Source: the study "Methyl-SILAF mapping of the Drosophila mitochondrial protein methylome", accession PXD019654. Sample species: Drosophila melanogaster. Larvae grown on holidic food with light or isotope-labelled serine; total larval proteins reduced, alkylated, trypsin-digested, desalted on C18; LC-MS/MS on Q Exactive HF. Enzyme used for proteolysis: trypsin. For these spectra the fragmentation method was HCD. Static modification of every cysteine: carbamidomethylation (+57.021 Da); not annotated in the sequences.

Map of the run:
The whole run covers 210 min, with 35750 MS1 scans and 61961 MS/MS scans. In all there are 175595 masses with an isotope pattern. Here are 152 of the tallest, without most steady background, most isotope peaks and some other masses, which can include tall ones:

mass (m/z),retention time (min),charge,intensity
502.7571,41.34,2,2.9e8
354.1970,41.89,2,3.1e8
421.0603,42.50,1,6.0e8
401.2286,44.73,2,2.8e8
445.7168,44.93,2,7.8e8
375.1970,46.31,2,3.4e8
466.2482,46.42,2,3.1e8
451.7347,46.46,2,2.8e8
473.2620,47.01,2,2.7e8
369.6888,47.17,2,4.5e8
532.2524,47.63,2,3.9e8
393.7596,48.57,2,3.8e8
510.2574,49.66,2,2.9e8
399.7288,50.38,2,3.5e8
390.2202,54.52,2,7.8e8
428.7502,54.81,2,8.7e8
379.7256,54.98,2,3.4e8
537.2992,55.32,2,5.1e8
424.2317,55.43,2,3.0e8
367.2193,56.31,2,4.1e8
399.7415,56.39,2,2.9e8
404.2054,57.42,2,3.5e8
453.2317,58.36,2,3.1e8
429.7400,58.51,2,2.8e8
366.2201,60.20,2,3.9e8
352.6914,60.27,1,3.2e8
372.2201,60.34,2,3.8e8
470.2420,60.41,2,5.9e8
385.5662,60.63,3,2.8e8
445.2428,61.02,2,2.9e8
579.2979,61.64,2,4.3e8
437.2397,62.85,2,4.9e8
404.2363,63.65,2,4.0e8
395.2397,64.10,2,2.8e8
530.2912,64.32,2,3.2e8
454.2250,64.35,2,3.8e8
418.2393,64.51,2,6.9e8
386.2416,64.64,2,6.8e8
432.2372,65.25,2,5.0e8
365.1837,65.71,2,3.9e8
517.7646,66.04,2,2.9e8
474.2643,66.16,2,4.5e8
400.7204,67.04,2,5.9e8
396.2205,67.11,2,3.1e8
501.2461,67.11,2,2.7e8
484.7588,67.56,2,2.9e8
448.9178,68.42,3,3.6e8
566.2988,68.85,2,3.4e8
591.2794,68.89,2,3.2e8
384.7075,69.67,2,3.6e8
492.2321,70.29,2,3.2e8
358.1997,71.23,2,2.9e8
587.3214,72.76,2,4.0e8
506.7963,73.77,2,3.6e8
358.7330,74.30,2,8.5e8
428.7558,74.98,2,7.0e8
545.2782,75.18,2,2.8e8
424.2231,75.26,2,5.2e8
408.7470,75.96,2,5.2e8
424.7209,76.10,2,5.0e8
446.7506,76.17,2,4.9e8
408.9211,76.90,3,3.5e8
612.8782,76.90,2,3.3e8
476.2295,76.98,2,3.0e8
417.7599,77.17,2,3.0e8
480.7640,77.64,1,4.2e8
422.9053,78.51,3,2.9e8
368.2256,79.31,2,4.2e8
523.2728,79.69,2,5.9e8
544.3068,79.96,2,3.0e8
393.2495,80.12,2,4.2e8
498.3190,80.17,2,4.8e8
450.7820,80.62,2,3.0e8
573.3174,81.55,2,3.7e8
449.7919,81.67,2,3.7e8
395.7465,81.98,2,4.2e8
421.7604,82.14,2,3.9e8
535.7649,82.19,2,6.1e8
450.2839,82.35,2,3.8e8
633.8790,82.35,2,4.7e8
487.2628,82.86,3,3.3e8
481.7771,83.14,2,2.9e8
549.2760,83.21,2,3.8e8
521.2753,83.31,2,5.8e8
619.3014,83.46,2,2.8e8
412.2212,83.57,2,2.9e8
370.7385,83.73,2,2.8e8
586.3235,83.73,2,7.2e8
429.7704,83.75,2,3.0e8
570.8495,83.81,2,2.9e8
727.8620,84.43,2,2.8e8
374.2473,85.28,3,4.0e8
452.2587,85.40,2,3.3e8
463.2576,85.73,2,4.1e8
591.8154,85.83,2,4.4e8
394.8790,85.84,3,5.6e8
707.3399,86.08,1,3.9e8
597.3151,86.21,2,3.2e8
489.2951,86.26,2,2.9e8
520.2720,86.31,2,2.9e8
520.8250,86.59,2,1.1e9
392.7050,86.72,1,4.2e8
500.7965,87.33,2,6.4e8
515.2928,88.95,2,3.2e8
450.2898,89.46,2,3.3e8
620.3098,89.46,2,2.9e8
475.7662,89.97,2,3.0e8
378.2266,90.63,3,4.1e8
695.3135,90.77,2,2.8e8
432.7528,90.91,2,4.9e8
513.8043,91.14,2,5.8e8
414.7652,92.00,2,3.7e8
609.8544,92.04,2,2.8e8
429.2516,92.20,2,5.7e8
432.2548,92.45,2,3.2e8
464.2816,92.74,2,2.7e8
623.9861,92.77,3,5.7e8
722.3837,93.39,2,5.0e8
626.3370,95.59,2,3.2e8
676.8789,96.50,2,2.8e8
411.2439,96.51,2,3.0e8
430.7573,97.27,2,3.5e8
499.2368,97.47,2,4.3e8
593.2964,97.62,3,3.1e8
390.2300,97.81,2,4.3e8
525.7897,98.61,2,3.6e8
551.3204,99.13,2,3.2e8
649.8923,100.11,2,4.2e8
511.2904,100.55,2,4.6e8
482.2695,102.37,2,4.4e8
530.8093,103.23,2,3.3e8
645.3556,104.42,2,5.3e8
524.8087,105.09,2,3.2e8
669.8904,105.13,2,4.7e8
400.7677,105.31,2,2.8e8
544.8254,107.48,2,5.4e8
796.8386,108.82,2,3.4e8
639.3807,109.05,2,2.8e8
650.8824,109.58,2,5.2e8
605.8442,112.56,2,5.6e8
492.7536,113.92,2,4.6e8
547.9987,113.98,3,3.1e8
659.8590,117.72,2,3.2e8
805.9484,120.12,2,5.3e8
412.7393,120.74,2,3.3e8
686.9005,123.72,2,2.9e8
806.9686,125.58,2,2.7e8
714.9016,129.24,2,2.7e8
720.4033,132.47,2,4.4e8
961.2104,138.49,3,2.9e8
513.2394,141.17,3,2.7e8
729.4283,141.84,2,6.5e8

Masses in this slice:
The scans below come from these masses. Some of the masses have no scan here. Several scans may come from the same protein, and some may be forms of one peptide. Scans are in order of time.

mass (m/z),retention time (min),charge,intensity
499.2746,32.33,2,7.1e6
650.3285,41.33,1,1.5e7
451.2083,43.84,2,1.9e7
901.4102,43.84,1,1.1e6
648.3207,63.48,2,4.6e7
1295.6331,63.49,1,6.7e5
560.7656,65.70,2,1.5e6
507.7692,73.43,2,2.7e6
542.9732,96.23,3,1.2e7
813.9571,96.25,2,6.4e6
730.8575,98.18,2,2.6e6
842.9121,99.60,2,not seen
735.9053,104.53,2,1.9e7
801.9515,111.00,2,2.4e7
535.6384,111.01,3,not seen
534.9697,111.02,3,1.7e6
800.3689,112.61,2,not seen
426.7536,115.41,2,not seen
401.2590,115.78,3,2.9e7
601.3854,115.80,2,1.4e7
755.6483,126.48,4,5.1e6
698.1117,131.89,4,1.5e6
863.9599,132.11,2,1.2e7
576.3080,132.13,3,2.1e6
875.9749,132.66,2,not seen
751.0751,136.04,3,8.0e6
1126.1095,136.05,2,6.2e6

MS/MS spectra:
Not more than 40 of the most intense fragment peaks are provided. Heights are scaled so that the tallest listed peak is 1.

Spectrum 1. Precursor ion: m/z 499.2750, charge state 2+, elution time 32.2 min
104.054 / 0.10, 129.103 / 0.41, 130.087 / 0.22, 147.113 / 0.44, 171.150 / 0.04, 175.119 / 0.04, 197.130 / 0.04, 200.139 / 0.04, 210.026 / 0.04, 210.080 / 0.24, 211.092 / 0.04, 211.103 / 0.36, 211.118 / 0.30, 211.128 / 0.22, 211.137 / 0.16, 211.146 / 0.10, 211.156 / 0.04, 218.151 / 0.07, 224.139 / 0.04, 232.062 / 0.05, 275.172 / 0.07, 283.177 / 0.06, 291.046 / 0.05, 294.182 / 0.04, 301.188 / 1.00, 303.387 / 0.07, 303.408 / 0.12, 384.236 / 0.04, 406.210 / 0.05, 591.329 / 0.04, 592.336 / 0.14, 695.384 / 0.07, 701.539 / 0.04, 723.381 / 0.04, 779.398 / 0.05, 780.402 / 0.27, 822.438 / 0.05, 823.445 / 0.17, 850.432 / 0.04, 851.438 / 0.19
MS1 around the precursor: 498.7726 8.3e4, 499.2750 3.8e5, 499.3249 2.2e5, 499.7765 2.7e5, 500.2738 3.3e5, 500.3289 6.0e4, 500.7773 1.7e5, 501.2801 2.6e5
Fragment ions: no assignments
First choice: no confident match

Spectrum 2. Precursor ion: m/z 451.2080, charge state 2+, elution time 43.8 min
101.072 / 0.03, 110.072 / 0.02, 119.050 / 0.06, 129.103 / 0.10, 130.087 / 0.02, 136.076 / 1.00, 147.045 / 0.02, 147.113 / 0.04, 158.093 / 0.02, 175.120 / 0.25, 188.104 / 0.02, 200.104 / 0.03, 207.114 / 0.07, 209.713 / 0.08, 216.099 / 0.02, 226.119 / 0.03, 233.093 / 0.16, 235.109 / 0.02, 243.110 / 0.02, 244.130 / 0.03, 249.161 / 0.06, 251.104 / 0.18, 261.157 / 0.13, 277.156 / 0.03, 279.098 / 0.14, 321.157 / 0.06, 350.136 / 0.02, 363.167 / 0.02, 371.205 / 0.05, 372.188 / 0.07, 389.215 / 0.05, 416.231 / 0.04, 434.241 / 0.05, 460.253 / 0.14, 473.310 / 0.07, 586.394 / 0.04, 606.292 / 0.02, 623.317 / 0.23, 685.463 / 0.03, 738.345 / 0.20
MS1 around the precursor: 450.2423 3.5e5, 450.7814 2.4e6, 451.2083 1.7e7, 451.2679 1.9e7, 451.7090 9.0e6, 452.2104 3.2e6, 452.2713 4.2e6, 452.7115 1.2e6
Fragment ions:
147.113,y1 +K
261.157,y2 +N
389.215,y3 +Q
460.253,y4 +A
623.317,y5 +Y
738.345,y6 +D
279.098,b2 +YD
129.103,y1-H2O
130.087,y1-NH3
244.130,y2-NH3
371.205,y3-H2O
372.188,y3-NH3
606.292,y5-NH3
251.104,a2
200.104,int AQ
207.114,int YA-CO
235.109,int YA
243.110,int QN
350.136,int DYA
363.167,int YAQ
101.072,Imm-Q
136.076,Imm-Y
First choice: YDYAQNK (prob. 0.99)

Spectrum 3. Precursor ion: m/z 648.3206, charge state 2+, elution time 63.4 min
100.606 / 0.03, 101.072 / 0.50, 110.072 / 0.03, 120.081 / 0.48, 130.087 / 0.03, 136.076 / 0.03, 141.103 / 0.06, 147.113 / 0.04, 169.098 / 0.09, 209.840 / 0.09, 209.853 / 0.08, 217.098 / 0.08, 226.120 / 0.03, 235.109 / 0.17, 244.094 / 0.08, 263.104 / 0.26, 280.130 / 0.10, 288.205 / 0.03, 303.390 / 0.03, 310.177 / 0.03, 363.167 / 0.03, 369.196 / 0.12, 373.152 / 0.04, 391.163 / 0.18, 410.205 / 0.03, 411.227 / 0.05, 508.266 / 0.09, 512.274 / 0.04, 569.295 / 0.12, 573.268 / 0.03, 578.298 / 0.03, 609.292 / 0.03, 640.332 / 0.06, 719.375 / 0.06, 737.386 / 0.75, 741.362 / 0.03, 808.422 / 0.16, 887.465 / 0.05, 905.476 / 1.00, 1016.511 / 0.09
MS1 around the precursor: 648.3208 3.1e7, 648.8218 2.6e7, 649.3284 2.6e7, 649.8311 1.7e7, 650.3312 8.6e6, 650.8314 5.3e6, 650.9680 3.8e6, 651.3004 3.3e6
Fragment ions:
147.113,y1 +K
310.177,y2 +Y
411.227,y3 +T
512.274,y4 +T
569.295,y5 +G
640.332,y6 +A
737.386,y7 +P
369.196,y7++
808.422,y8 +A
905.476,y9 +P
263.104,b2 +FD
391.163,b3 +Q
130.087,y1-NH3
719.375,y7-H2O
887.465,y9-H2O
1016.511,y10-NH3
508.266,y10-H2O++
373.152,b3-H2O
235.109,a2
363.167,a3
141.103,int PA-CO
169.098,int PA
226.120,int QP
244.094,int DQ
101.072,Imm-Q
120.081,Imm-F
136.076,Imm-Y
First choice: FDQPAPAGTTYK (prob. 0.99)

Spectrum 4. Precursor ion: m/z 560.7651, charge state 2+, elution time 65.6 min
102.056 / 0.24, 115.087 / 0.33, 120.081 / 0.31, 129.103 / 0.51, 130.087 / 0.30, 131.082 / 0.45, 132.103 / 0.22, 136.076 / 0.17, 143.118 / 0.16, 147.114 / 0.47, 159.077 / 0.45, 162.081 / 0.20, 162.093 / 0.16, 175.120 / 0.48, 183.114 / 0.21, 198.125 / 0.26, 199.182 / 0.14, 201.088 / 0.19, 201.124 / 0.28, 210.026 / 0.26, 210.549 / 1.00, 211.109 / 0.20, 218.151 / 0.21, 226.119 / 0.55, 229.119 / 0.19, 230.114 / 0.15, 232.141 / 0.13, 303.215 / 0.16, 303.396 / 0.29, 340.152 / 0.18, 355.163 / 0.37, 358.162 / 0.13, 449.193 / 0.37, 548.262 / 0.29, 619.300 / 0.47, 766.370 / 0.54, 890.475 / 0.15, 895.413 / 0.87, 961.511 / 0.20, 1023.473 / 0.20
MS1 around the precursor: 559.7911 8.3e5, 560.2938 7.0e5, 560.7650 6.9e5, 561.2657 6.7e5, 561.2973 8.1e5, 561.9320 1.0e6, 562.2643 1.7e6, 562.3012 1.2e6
Fragment ions:
175.120,y1 +R
232.141,y2 +G
449.193,y4 +GC
548.262,y5 +V
619.300,y6 +A
766.370,y7 +F
895.413,y8 +E
1023.473,y9 +Q
226.119,b2 +PQ
355.163,b3 +E
198.125,a2
102.056,Imm-E
120.081,Imm-F
First choice: PQEFAVGCGR (prob. 0.99)

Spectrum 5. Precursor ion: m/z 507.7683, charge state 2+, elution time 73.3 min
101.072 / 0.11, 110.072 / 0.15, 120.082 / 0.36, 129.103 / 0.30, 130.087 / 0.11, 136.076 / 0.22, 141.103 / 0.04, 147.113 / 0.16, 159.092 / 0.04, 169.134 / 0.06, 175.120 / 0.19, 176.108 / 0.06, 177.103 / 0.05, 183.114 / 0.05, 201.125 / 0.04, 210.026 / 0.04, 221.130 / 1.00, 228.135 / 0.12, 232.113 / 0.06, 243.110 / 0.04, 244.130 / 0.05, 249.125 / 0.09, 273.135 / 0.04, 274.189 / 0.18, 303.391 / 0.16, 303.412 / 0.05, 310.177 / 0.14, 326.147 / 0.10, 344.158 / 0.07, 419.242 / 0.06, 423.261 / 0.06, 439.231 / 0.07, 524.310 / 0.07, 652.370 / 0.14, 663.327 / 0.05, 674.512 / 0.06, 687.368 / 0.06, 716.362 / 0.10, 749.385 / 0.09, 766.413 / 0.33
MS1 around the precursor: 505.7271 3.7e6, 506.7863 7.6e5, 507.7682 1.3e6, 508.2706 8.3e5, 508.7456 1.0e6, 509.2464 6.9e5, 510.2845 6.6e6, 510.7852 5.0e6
Fragment ions:
147.113,y1 +K
310.177,y2 +Y
423.261,y3 +I
524.310,y4 +T
652.370,y6 +GA
766.413,y7 +N
249.125,b2 +TF
129.103,y1-H2O
130.087,y1-NH3
749.385,y7-NH3
221.130,a2
243.110,int NGA
344.158,int NGAT
120.082,Imm-F
136.076,Imm-Y
First choice: TFNGATIYK (prob. 0.99)

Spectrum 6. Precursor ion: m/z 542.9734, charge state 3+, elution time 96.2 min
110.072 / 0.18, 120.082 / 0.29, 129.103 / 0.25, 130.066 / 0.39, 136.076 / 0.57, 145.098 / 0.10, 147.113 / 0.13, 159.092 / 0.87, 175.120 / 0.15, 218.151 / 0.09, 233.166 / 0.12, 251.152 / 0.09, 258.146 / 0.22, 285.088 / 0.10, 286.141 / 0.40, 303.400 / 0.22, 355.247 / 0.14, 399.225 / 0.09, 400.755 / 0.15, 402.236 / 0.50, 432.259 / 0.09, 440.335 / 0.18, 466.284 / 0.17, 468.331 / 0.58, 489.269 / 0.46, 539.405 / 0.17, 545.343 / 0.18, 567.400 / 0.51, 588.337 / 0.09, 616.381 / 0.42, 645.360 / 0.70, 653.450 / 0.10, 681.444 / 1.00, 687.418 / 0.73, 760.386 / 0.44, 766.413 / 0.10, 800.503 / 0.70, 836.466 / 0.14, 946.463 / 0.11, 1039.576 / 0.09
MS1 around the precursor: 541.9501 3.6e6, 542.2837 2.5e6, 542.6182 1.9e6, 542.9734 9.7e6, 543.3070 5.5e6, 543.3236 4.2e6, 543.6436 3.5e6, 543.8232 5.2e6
Fragment ions:
147.113,y1 +K
218.151,y2 +A
402.236,y4 +PS
489.269,y5 +S
588.337,y6 +V
645.360,y7 +G
760.386,y8 +D
946.463,y9 +W
355.247,b3 +RVV
468.331,b4 +I
567.400,b5 +V
681.444,b6 +N
1039.576,b9 +WDG
129.103,y1-H2O
440.335,a4
539.405,a5
653.450,a6
159.092,Imm-W
First choice: RVVIVNWDGVSPSAK (prob. 0.99)
Probable second peptide in the scan: DGILAALKER/2 at m/z 543.32, with y1 175.120, b3 286.141, b4 399.225, y3 432.259, y4 545.343, y5 616.381, y6 687.418, y7 800.503

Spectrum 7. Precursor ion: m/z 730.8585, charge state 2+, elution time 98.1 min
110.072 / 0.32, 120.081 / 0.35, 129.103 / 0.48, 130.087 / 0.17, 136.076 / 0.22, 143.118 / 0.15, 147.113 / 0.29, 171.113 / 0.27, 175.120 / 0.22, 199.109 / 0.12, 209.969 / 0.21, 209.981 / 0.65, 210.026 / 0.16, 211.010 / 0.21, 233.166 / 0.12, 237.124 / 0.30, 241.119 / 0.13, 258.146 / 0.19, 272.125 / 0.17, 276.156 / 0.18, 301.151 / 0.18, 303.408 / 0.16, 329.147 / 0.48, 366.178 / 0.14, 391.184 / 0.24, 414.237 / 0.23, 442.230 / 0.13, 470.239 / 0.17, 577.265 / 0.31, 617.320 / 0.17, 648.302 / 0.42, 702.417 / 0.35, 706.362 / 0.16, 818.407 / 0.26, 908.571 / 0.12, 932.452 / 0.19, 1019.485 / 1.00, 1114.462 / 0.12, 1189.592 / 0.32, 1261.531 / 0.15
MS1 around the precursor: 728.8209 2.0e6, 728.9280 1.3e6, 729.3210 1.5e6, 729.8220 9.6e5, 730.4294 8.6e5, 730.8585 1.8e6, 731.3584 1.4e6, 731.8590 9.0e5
Fragment ions:
147.113,y1 +K
276.156,y2 +E
391.184,y3 +D
577.265,y4 +W
648.302,y5 +A
818.407,y7 +GL
932.452,y8 +N
1019.485,y9 +S
1189.592,y11 +GI
272.125,b3 +GDV
329.147,b4 +G
442.230,b5 +I
129.103,y1-H2O
130.087,y1-NH3
258.146,y2-H2O
301.151,a4
414.237,a5
143.118,int GI-CO
171.113,int GI
First choice: GDVGISNGLAWDEK (prob. 0.99)

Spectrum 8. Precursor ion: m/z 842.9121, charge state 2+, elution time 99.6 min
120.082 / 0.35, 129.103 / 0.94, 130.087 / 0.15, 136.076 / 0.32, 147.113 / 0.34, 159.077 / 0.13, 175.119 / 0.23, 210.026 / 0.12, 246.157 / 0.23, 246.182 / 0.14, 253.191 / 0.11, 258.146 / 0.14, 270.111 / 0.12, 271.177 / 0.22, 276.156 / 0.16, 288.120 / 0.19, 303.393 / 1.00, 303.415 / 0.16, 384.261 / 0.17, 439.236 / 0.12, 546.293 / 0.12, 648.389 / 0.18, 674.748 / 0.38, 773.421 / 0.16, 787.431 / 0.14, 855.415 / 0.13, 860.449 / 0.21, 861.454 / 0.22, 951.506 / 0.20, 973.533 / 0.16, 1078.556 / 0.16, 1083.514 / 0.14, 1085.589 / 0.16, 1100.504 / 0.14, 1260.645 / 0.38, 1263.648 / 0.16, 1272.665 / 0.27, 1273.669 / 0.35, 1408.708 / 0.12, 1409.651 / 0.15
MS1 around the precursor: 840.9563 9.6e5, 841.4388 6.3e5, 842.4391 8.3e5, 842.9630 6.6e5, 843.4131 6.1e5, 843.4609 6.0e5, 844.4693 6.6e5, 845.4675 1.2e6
Fragment ions:
147.113,y1 +K
246.182,y2 +V
855.415,y7
1409.651,y11
439.236,b3 +KFY
129.103,y1-H2O
130.087,y1-NH3
120.082,Imm-F
136.076,Imm-Y
First choice: KFYYIDTTDYEVK (prob. 0.99)

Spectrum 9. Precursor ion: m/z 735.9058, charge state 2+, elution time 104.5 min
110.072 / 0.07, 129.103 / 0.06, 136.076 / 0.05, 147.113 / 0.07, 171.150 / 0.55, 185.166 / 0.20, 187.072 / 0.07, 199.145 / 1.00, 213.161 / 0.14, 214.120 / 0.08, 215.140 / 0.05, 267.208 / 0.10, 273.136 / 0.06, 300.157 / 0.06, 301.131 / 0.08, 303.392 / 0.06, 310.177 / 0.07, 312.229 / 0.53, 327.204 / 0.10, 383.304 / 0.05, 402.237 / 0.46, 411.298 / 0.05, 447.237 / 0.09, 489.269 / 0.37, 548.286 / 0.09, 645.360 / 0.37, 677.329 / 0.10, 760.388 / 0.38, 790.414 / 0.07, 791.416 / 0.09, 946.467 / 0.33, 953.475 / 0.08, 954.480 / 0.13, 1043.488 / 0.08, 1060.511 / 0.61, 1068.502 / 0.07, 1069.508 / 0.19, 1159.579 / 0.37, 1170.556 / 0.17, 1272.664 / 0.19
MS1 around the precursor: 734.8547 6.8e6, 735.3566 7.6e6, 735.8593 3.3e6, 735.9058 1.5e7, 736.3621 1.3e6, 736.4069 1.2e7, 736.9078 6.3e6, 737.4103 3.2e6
Relative to scan 6, this peptide measures about 156.10 Da lighter. The peaks in common include that scan's y1, y4, y5, y7, y8 and y9. Moved by the same mass: that scan's b3 to 199.145 (b2 here), b4 to 312.229 (b3 here), b5 to 411.298 (b4 here).
Fragment ions:
147.113,y1 +K
402.237,y4 +PSA
489.269,y5 +S
645.360,y7 +GV
760.388,y8 +D
946.467,y9 +W
1060.511,y10 +N
1159.579,y11 +V
1272.664,y12 +I
199.145,b2 +VV
312.229,b3 +I
411.298,b4 +V
129.103,y1-H2O
1043.488,y10-NH3
171.150,a2
383.304,a4
185.166,int VI-CO
213.161,int VI
214.120,int VN
273.136,int NW-CO
301.131,int NW
327.204,int IVN
First choice: VVIVNWDGVSPSAK (prob. 0.99)

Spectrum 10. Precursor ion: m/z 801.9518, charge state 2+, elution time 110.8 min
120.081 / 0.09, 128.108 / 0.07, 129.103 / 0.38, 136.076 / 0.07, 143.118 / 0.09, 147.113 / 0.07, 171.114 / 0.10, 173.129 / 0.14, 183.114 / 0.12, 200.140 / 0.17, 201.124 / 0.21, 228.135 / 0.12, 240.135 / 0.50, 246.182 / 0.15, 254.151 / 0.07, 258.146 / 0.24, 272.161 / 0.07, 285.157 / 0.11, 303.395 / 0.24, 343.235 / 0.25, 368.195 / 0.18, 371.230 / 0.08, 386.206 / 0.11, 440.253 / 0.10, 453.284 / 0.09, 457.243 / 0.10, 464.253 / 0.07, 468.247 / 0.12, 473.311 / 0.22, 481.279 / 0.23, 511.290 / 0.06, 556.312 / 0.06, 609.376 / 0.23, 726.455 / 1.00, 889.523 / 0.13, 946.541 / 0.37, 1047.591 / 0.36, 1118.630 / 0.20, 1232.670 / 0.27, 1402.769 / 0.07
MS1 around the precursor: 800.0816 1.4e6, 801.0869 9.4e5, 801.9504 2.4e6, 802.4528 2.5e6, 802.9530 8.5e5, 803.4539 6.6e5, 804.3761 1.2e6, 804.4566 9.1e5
Fragment ions:
246.182,y2 +KV
473.311,y4 +NL
726.455,y7 +PGV
889.523,y8 +Y
946.541,y9 +G
1047.591,y10 +T
1118.630,y11 +A
1232.670,y12 +N
1402.769,y14 +GL
201.124,b2 +VT
258.146,b3 +G
371.230,b4 +L
556.312,b6 +NA
183.114,b2-H2O
240.135,b3-H2O
468.247,b5-NH3
173.129,a2
343.235,a4
143.118,int GL-CO
171.114,int GL
200.140,int LN-CO
228.135,int LN
254.151,int PGV
272.161,int TGL
285.157,int GLN
368.195,int PGVN
386.206,int TGLN
481.279,int PGVNL
609.376,int PGVNLK
136.076,Imm-Y
First choice: VTGLNATGYPGVNLKV (prob. 0.99)

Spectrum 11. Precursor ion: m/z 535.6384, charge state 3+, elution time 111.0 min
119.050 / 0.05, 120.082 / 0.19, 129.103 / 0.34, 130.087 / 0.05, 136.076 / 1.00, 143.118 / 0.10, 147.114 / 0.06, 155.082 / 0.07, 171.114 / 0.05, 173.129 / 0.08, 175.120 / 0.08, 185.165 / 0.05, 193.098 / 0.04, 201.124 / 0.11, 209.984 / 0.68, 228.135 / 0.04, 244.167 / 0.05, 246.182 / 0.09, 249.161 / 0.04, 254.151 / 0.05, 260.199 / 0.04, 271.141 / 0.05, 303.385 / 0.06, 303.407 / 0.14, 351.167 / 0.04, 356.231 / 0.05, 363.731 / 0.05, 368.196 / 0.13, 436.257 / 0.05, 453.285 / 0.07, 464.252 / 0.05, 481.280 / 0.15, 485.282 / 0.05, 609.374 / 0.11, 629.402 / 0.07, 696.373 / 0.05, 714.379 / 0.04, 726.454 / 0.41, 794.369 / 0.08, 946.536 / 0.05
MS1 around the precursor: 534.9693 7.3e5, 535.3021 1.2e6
Fragment ions:
246.182,y2 +KV
629.402,y6
726.454,y7 +P
363.731,y7++
946.536,y9 +GY
201.124,b2 +VT
714.379,b8
696.373,b8-H2O
173.129,a2
254.151,int PGV
271.141,int GVN
356.231,int NLK
368.196,int PGVN
481.280,int PGVNL
609.374,int PGVNLK
136.076,Imm-Y
First choice: VTGLNATGYPGVNLKV with an M+2 precursor (prob. 0.90)

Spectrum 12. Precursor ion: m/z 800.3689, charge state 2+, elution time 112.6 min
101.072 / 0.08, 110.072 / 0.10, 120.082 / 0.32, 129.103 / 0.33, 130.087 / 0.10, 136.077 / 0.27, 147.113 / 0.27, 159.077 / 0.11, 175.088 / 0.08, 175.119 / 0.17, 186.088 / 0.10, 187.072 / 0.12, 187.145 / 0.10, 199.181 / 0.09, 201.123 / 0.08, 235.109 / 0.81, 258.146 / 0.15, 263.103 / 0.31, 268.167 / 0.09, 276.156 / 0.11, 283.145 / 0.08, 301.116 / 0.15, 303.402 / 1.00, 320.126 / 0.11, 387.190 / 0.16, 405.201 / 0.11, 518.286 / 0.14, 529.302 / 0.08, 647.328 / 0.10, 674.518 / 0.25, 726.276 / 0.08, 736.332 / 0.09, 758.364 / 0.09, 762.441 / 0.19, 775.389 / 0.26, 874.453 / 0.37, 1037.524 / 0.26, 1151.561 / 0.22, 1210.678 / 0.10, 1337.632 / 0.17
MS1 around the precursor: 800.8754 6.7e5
Fragment ions:
147.113,y1 +K
276.156,y2 +E
405.201,y3 +E
518.286,y4 +L
647.328,y5 +E
775.389,y6 +Q
874.453,y7 +V
1037.524,y8 +Y
1151.561,y9 +N
1337.632,y11 +GE
263.103,b2 +DF
320.126,b3 +G
726.276,b6 +ENY
129.103,y1-H2O
130.087,y1-NH3
258.146,y2-H2O
387.190,y3-H2O
758.364,y6-NH3
235.109,a2
159.077,int GE-CO
187.072,int GE
301.116,int GEN
101.072,Imm-Q
120.082,Imm-F
136.077,Imm-Y
First choice: DFGENYVQELEEK (prob. 0.99)

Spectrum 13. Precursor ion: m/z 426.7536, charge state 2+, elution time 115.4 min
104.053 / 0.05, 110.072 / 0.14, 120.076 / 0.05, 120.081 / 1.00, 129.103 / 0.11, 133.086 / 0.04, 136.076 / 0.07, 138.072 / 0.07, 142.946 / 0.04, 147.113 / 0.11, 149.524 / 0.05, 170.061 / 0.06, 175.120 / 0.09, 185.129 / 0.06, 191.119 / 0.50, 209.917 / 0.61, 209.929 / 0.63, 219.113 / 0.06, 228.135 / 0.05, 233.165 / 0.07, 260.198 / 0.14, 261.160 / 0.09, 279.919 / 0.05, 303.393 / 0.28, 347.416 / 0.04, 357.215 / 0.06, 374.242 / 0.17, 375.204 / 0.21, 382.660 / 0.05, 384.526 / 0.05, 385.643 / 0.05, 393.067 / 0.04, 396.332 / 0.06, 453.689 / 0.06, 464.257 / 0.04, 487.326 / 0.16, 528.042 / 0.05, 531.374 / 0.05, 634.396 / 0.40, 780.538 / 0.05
Fragment ions:
147.113,y1 +K
260.198,y2 +L
374.242,y3 +N
487.326,y4 +I
634.396,y5 +F
219.113,b2 +AF
129.103,y1-H2O
357.215,y3-NH3
191.119,a2
228.135,int IN
233.165,int FI-CO
261.160,int FI
375.204,int FIN
120.081,Imm-F
First choice: AFFINLK (prob. 0.99)

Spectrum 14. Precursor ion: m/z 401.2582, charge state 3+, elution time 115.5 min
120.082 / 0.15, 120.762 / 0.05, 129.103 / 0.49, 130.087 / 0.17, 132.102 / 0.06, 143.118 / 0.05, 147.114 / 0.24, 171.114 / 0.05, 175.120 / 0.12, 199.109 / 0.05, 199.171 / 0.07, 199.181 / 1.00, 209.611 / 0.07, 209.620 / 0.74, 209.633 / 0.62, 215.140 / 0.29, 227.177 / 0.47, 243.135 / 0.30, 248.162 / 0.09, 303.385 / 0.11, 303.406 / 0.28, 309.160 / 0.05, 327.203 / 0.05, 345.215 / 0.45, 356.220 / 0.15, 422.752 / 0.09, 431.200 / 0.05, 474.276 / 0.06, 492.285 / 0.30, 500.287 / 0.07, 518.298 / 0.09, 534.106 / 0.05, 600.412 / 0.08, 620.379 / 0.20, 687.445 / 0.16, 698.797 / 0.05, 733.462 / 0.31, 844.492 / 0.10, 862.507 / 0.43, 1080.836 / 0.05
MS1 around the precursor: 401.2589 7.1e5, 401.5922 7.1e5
Fragment ions:
147.114,y1 +K
248.162,y2 +T
345.215,y3 +P
492.285,y4 +F
620.379,y5 +K
733.462,y6 +I
862.507,y7 +E
227.177,b2 +IL
129.103,y1-H2O
130.087,y1-NH3
327.203,y3-H2O
474.276,y4-H2O
844.492,y7-H2O
422.752,y7-H2O++
199.181,a2
171.114,int PT-CO
199.109,int PT
215.140,int LE-CO
243.135,int LE
356.220,int LLE
518.298,int EIKF
120.082,Imm-F
First choice: ILLEIKFPTK (prob. 0.99)

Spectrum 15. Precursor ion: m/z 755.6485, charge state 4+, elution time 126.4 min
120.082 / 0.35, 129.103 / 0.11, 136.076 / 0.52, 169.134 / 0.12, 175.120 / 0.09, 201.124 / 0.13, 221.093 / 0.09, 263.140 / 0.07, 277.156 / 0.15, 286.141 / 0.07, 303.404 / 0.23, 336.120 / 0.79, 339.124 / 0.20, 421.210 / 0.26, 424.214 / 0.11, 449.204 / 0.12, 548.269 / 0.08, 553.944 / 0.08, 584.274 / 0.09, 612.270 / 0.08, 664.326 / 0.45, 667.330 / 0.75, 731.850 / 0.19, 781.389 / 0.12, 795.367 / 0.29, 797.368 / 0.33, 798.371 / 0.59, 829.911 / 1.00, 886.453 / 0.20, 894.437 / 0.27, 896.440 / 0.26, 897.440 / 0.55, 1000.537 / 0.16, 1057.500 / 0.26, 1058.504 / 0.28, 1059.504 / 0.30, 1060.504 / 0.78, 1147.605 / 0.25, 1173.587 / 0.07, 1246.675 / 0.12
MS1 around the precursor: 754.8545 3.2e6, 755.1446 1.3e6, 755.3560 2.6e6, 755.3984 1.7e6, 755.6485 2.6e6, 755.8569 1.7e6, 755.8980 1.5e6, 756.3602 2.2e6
Fragment ions:
175.120,y1 +R
548.269,y5
667.330,y12++
731.850,y13++ +E
781.389,y14++ +V
829.911,y15++ +P
886.453,y16++ +L
1000.537,b10
1147.605,b11 +F
1246.675,b12 +V
286.141,int VEG
120.082,Imm-F
First choice: TKIEGETLAGFVLPVEGRPQEFAVGCGR with an M+2 precursor (prob. 0.90)

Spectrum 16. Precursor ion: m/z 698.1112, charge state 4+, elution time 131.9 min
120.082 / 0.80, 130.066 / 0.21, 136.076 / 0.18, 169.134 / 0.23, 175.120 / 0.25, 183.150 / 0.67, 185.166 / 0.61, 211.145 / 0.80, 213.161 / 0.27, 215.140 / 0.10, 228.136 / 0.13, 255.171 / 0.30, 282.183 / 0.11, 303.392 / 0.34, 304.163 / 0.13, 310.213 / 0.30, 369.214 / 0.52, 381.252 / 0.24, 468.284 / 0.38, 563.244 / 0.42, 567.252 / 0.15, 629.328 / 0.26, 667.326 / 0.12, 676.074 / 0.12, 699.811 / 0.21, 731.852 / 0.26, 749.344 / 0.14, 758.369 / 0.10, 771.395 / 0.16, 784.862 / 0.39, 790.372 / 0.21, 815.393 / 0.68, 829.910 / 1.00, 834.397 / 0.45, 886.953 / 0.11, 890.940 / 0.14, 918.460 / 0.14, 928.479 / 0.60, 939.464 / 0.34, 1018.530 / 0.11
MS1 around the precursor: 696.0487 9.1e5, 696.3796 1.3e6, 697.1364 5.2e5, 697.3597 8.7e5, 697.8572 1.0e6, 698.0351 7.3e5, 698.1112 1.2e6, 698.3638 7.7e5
Fragment ions:
175.120,y1 +R
667.326,y12++
731.852,y13++ +E
829.910,y15++ +PV
771.395,b8
918.460,b9 +F
749.344,y7-NH3
215.140,a2
228.136,int AVG
310.213,int VLP
120.082,Imm-F
First choice: IEGETLAGFVLPVEGRPQEFAVGCGR with an M+1 precursor (prob. 0.60)

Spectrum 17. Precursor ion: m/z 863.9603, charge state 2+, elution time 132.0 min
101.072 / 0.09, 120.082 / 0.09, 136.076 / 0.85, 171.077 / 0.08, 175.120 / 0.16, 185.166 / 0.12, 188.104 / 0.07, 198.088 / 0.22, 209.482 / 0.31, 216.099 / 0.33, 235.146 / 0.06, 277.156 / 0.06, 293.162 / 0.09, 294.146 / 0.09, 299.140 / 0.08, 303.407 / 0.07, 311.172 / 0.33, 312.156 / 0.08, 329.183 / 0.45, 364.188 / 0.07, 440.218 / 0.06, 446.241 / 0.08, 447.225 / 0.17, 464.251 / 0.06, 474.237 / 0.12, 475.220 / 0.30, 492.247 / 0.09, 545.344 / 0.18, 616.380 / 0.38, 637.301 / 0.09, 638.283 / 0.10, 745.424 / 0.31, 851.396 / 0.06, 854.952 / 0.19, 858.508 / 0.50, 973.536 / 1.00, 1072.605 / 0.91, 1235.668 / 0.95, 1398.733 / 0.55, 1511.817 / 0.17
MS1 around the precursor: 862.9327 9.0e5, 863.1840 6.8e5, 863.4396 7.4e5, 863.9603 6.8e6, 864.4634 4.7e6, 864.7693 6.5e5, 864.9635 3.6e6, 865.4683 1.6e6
Fragment ions:
175.120,y1 +R
545.344,y5
616.380,y6 +A
745.424,y7 +E
858.508,y8 +L
973.536,y9 +D
1072.605,y10 +V
1235.668,y11 +Y
1398.733,y12 +Y
1511.817,y13 +L
216.099,b2 +QS
329.183,b3 +L
492.247,b4 +Y
198.088,b2-H2O
311.172,b3-H2O
312.156,b3-NH3
474.237,b4-H2O
475.220,b4-NH3
637.301,b5-H2O
638.283,b5-NH3
851.396,b7-H2O
101.072,a1
188.104,a2
464.251,a4
854.952,parent-H2O++
277.156,int LY
364.188,int SLY
440.218,int LYY
136.076,Imm-Y
First choice: QSLYYVDLEAGSLLR (prob. 0.99)

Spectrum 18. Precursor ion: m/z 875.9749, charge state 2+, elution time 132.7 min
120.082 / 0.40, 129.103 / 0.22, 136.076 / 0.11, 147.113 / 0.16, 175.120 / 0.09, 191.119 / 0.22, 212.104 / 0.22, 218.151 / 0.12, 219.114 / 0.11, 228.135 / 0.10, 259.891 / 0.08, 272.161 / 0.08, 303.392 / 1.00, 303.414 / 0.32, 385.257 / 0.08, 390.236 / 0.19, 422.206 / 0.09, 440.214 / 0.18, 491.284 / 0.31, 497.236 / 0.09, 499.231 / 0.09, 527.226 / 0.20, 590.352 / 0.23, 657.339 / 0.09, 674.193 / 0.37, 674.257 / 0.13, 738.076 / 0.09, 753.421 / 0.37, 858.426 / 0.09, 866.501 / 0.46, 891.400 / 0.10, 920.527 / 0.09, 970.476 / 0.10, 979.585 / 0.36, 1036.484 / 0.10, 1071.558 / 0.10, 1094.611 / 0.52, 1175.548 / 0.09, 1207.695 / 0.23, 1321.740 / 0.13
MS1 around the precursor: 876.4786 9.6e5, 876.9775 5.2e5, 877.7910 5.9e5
Fragment ions:
147.113,y1 +K
218.151,y2 +A
390.236,y4 +TA
491.284,y5 +T
590.352,y6 +V
753.421,y7 +Y
866.501,y8 +L
979.585,y9 +I
1094.611,y10 +D
1207.695,y11 +L
1321.740,y12 +N
219.114,b2 +AF
657.339,b7
129.103,y1-H2O
272.161,y3-NH3
527.226,b6-NH3
191.119,a2
212.104,int PN
228.135,int NL
440.214,int PNLD
120.082,Imm-F
136.076,Imm-Y
First choice: AFGGPNLDILYVTTAAK (prob. 0.99)

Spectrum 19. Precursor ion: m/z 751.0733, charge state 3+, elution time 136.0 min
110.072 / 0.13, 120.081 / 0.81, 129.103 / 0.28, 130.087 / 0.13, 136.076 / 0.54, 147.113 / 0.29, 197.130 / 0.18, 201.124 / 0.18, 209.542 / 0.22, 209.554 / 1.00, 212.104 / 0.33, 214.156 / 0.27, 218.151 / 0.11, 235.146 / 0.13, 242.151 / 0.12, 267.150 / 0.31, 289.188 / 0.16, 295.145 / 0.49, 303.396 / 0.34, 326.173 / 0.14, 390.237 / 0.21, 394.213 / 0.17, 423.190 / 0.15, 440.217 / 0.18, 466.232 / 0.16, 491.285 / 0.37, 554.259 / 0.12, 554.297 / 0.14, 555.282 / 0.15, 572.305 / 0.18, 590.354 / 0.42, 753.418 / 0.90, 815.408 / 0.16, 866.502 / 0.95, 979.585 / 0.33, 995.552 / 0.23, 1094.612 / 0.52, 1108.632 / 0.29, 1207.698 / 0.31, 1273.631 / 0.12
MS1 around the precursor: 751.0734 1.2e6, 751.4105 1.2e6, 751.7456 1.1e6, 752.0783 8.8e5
Against scan 18, the neutral mass is about 500.26 Da heavier. Shared peaks include that scan's y4, y5, y6, y7, y8, y9, y10 and y11.
Fragment ions:
147.113,y1 +K
218.151,y2 +A
289.188,y3 +A
390.237,y4 +T
491.285,y5 +T
590.354,y6 +V
753.418,y7 +Y
866.502,y8 +L
979.585,y9 +I
1094.612,y10 +D
1207.698,y11 +L
242.151,b2 +QI
572.305,b6
129.103,y1-H2O
130.087,y1-NH3
201.124,y2-NH3
326.173,b3-NH3
554.297,b6-H2O
555.282,b6-NH3
815.408,b9-H2O
214.156,a2
212.104,int PN
440.217,int PNLD
120.081,Imm-F
136.076,Imm-Y
First choice: QITSAAFGGPNLDILYVTTAAK (prob. 0.99)

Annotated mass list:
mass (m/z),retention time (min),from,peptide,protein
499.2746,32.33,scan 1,unassigned,-
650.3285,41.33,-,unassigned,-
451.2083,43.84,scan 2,YDYAQNK,regucalcin-RD
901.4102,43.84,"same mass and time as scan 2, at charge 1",YDYAQNK,regucalcin-RD
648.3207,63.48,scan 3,FDQPAPAGTTYK,regucalcin-RD
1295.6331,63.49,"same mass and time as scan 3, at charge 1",FDQPAPAGTTYK,regucalcin-RD
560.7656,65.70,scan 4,PQEFAVGCGR,regucalcin-RD
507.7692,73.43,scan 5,TFNGATIYK,regucalcin-RD
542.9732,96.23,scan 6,RVVIVNWDGVSPSAK,regucalcin-RD
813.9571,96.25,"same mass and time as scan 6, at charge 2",RVVIVNWDGVSPSAK,regucalcin-RD
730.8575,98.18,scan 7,GDVGISNGLAWDEK,regucalcin-RD
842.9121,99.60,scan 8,KFYYIDTTDYEVK,regucalcin-RD
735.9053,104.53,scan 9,VVIVNWDGVSPSAK,regucalcin-RD
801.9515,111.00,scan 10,VTGLNATGYPGVNLKV,regucalcin-RD
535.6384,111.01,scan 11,VTGLNATGYPGVNLKV with an M+2 precursor,regucalcin-RD
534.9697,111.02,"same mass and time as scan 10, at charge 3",VTGLNATGYPGVNLKV,regucalcin-RD
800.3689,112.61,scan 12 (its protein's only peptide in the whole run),DFGENYVQELEEK,Pyridoxal phosphate homeostasis protein (Q9VA97) (rests on one peptide)
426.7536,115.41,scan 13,AFFINLK,Tep4
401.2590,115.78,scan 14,ILLEIKFPTK,regucalcin-RD
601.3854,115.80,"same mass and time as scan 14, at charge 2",ILLEIKFPTK,regucalcin-RD
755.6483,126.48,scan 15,TKIEGETLAGFVLPVEGRPQEFAVGCGR with an M+2 precursor,regucalcin-RD
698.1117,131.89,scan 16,IEGETLAGFVLPVEGRPQEFAVGCGR with an M+1 precursor (uncertain),"regucalcin-RD, if the peptide is right"
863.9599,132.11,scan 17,QSLYYVDLEAGSLLR,regucalcin-RD
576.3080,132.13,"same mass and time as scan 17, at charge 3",QSLYYVDLEAGSLLR,regucalcin-RD
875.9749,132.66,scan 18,AFGGPNLDILYVTTAAK,regucalcin-RD
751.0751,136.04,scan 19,QITSAAFGGPNLDILYVTTAAK,regucalcin-RD
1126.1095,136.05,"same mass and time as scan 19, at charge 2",QITSAAFGGPNLDILYVTTAAK,regucalcin-RD

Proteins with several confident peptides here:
- Scans 2, 3, 4, 5, 6, 7, 8, 9, 10, 11, 14, 15, 17, 18 and 19: 14 peptides of Regucalcin (regucalcin-RD, C6TP78). These scans cover residues 47-68, 72-114, 175-188, 191-203, 249-257 and 265-324 of its 324 residues. Scan 16 may belong here too.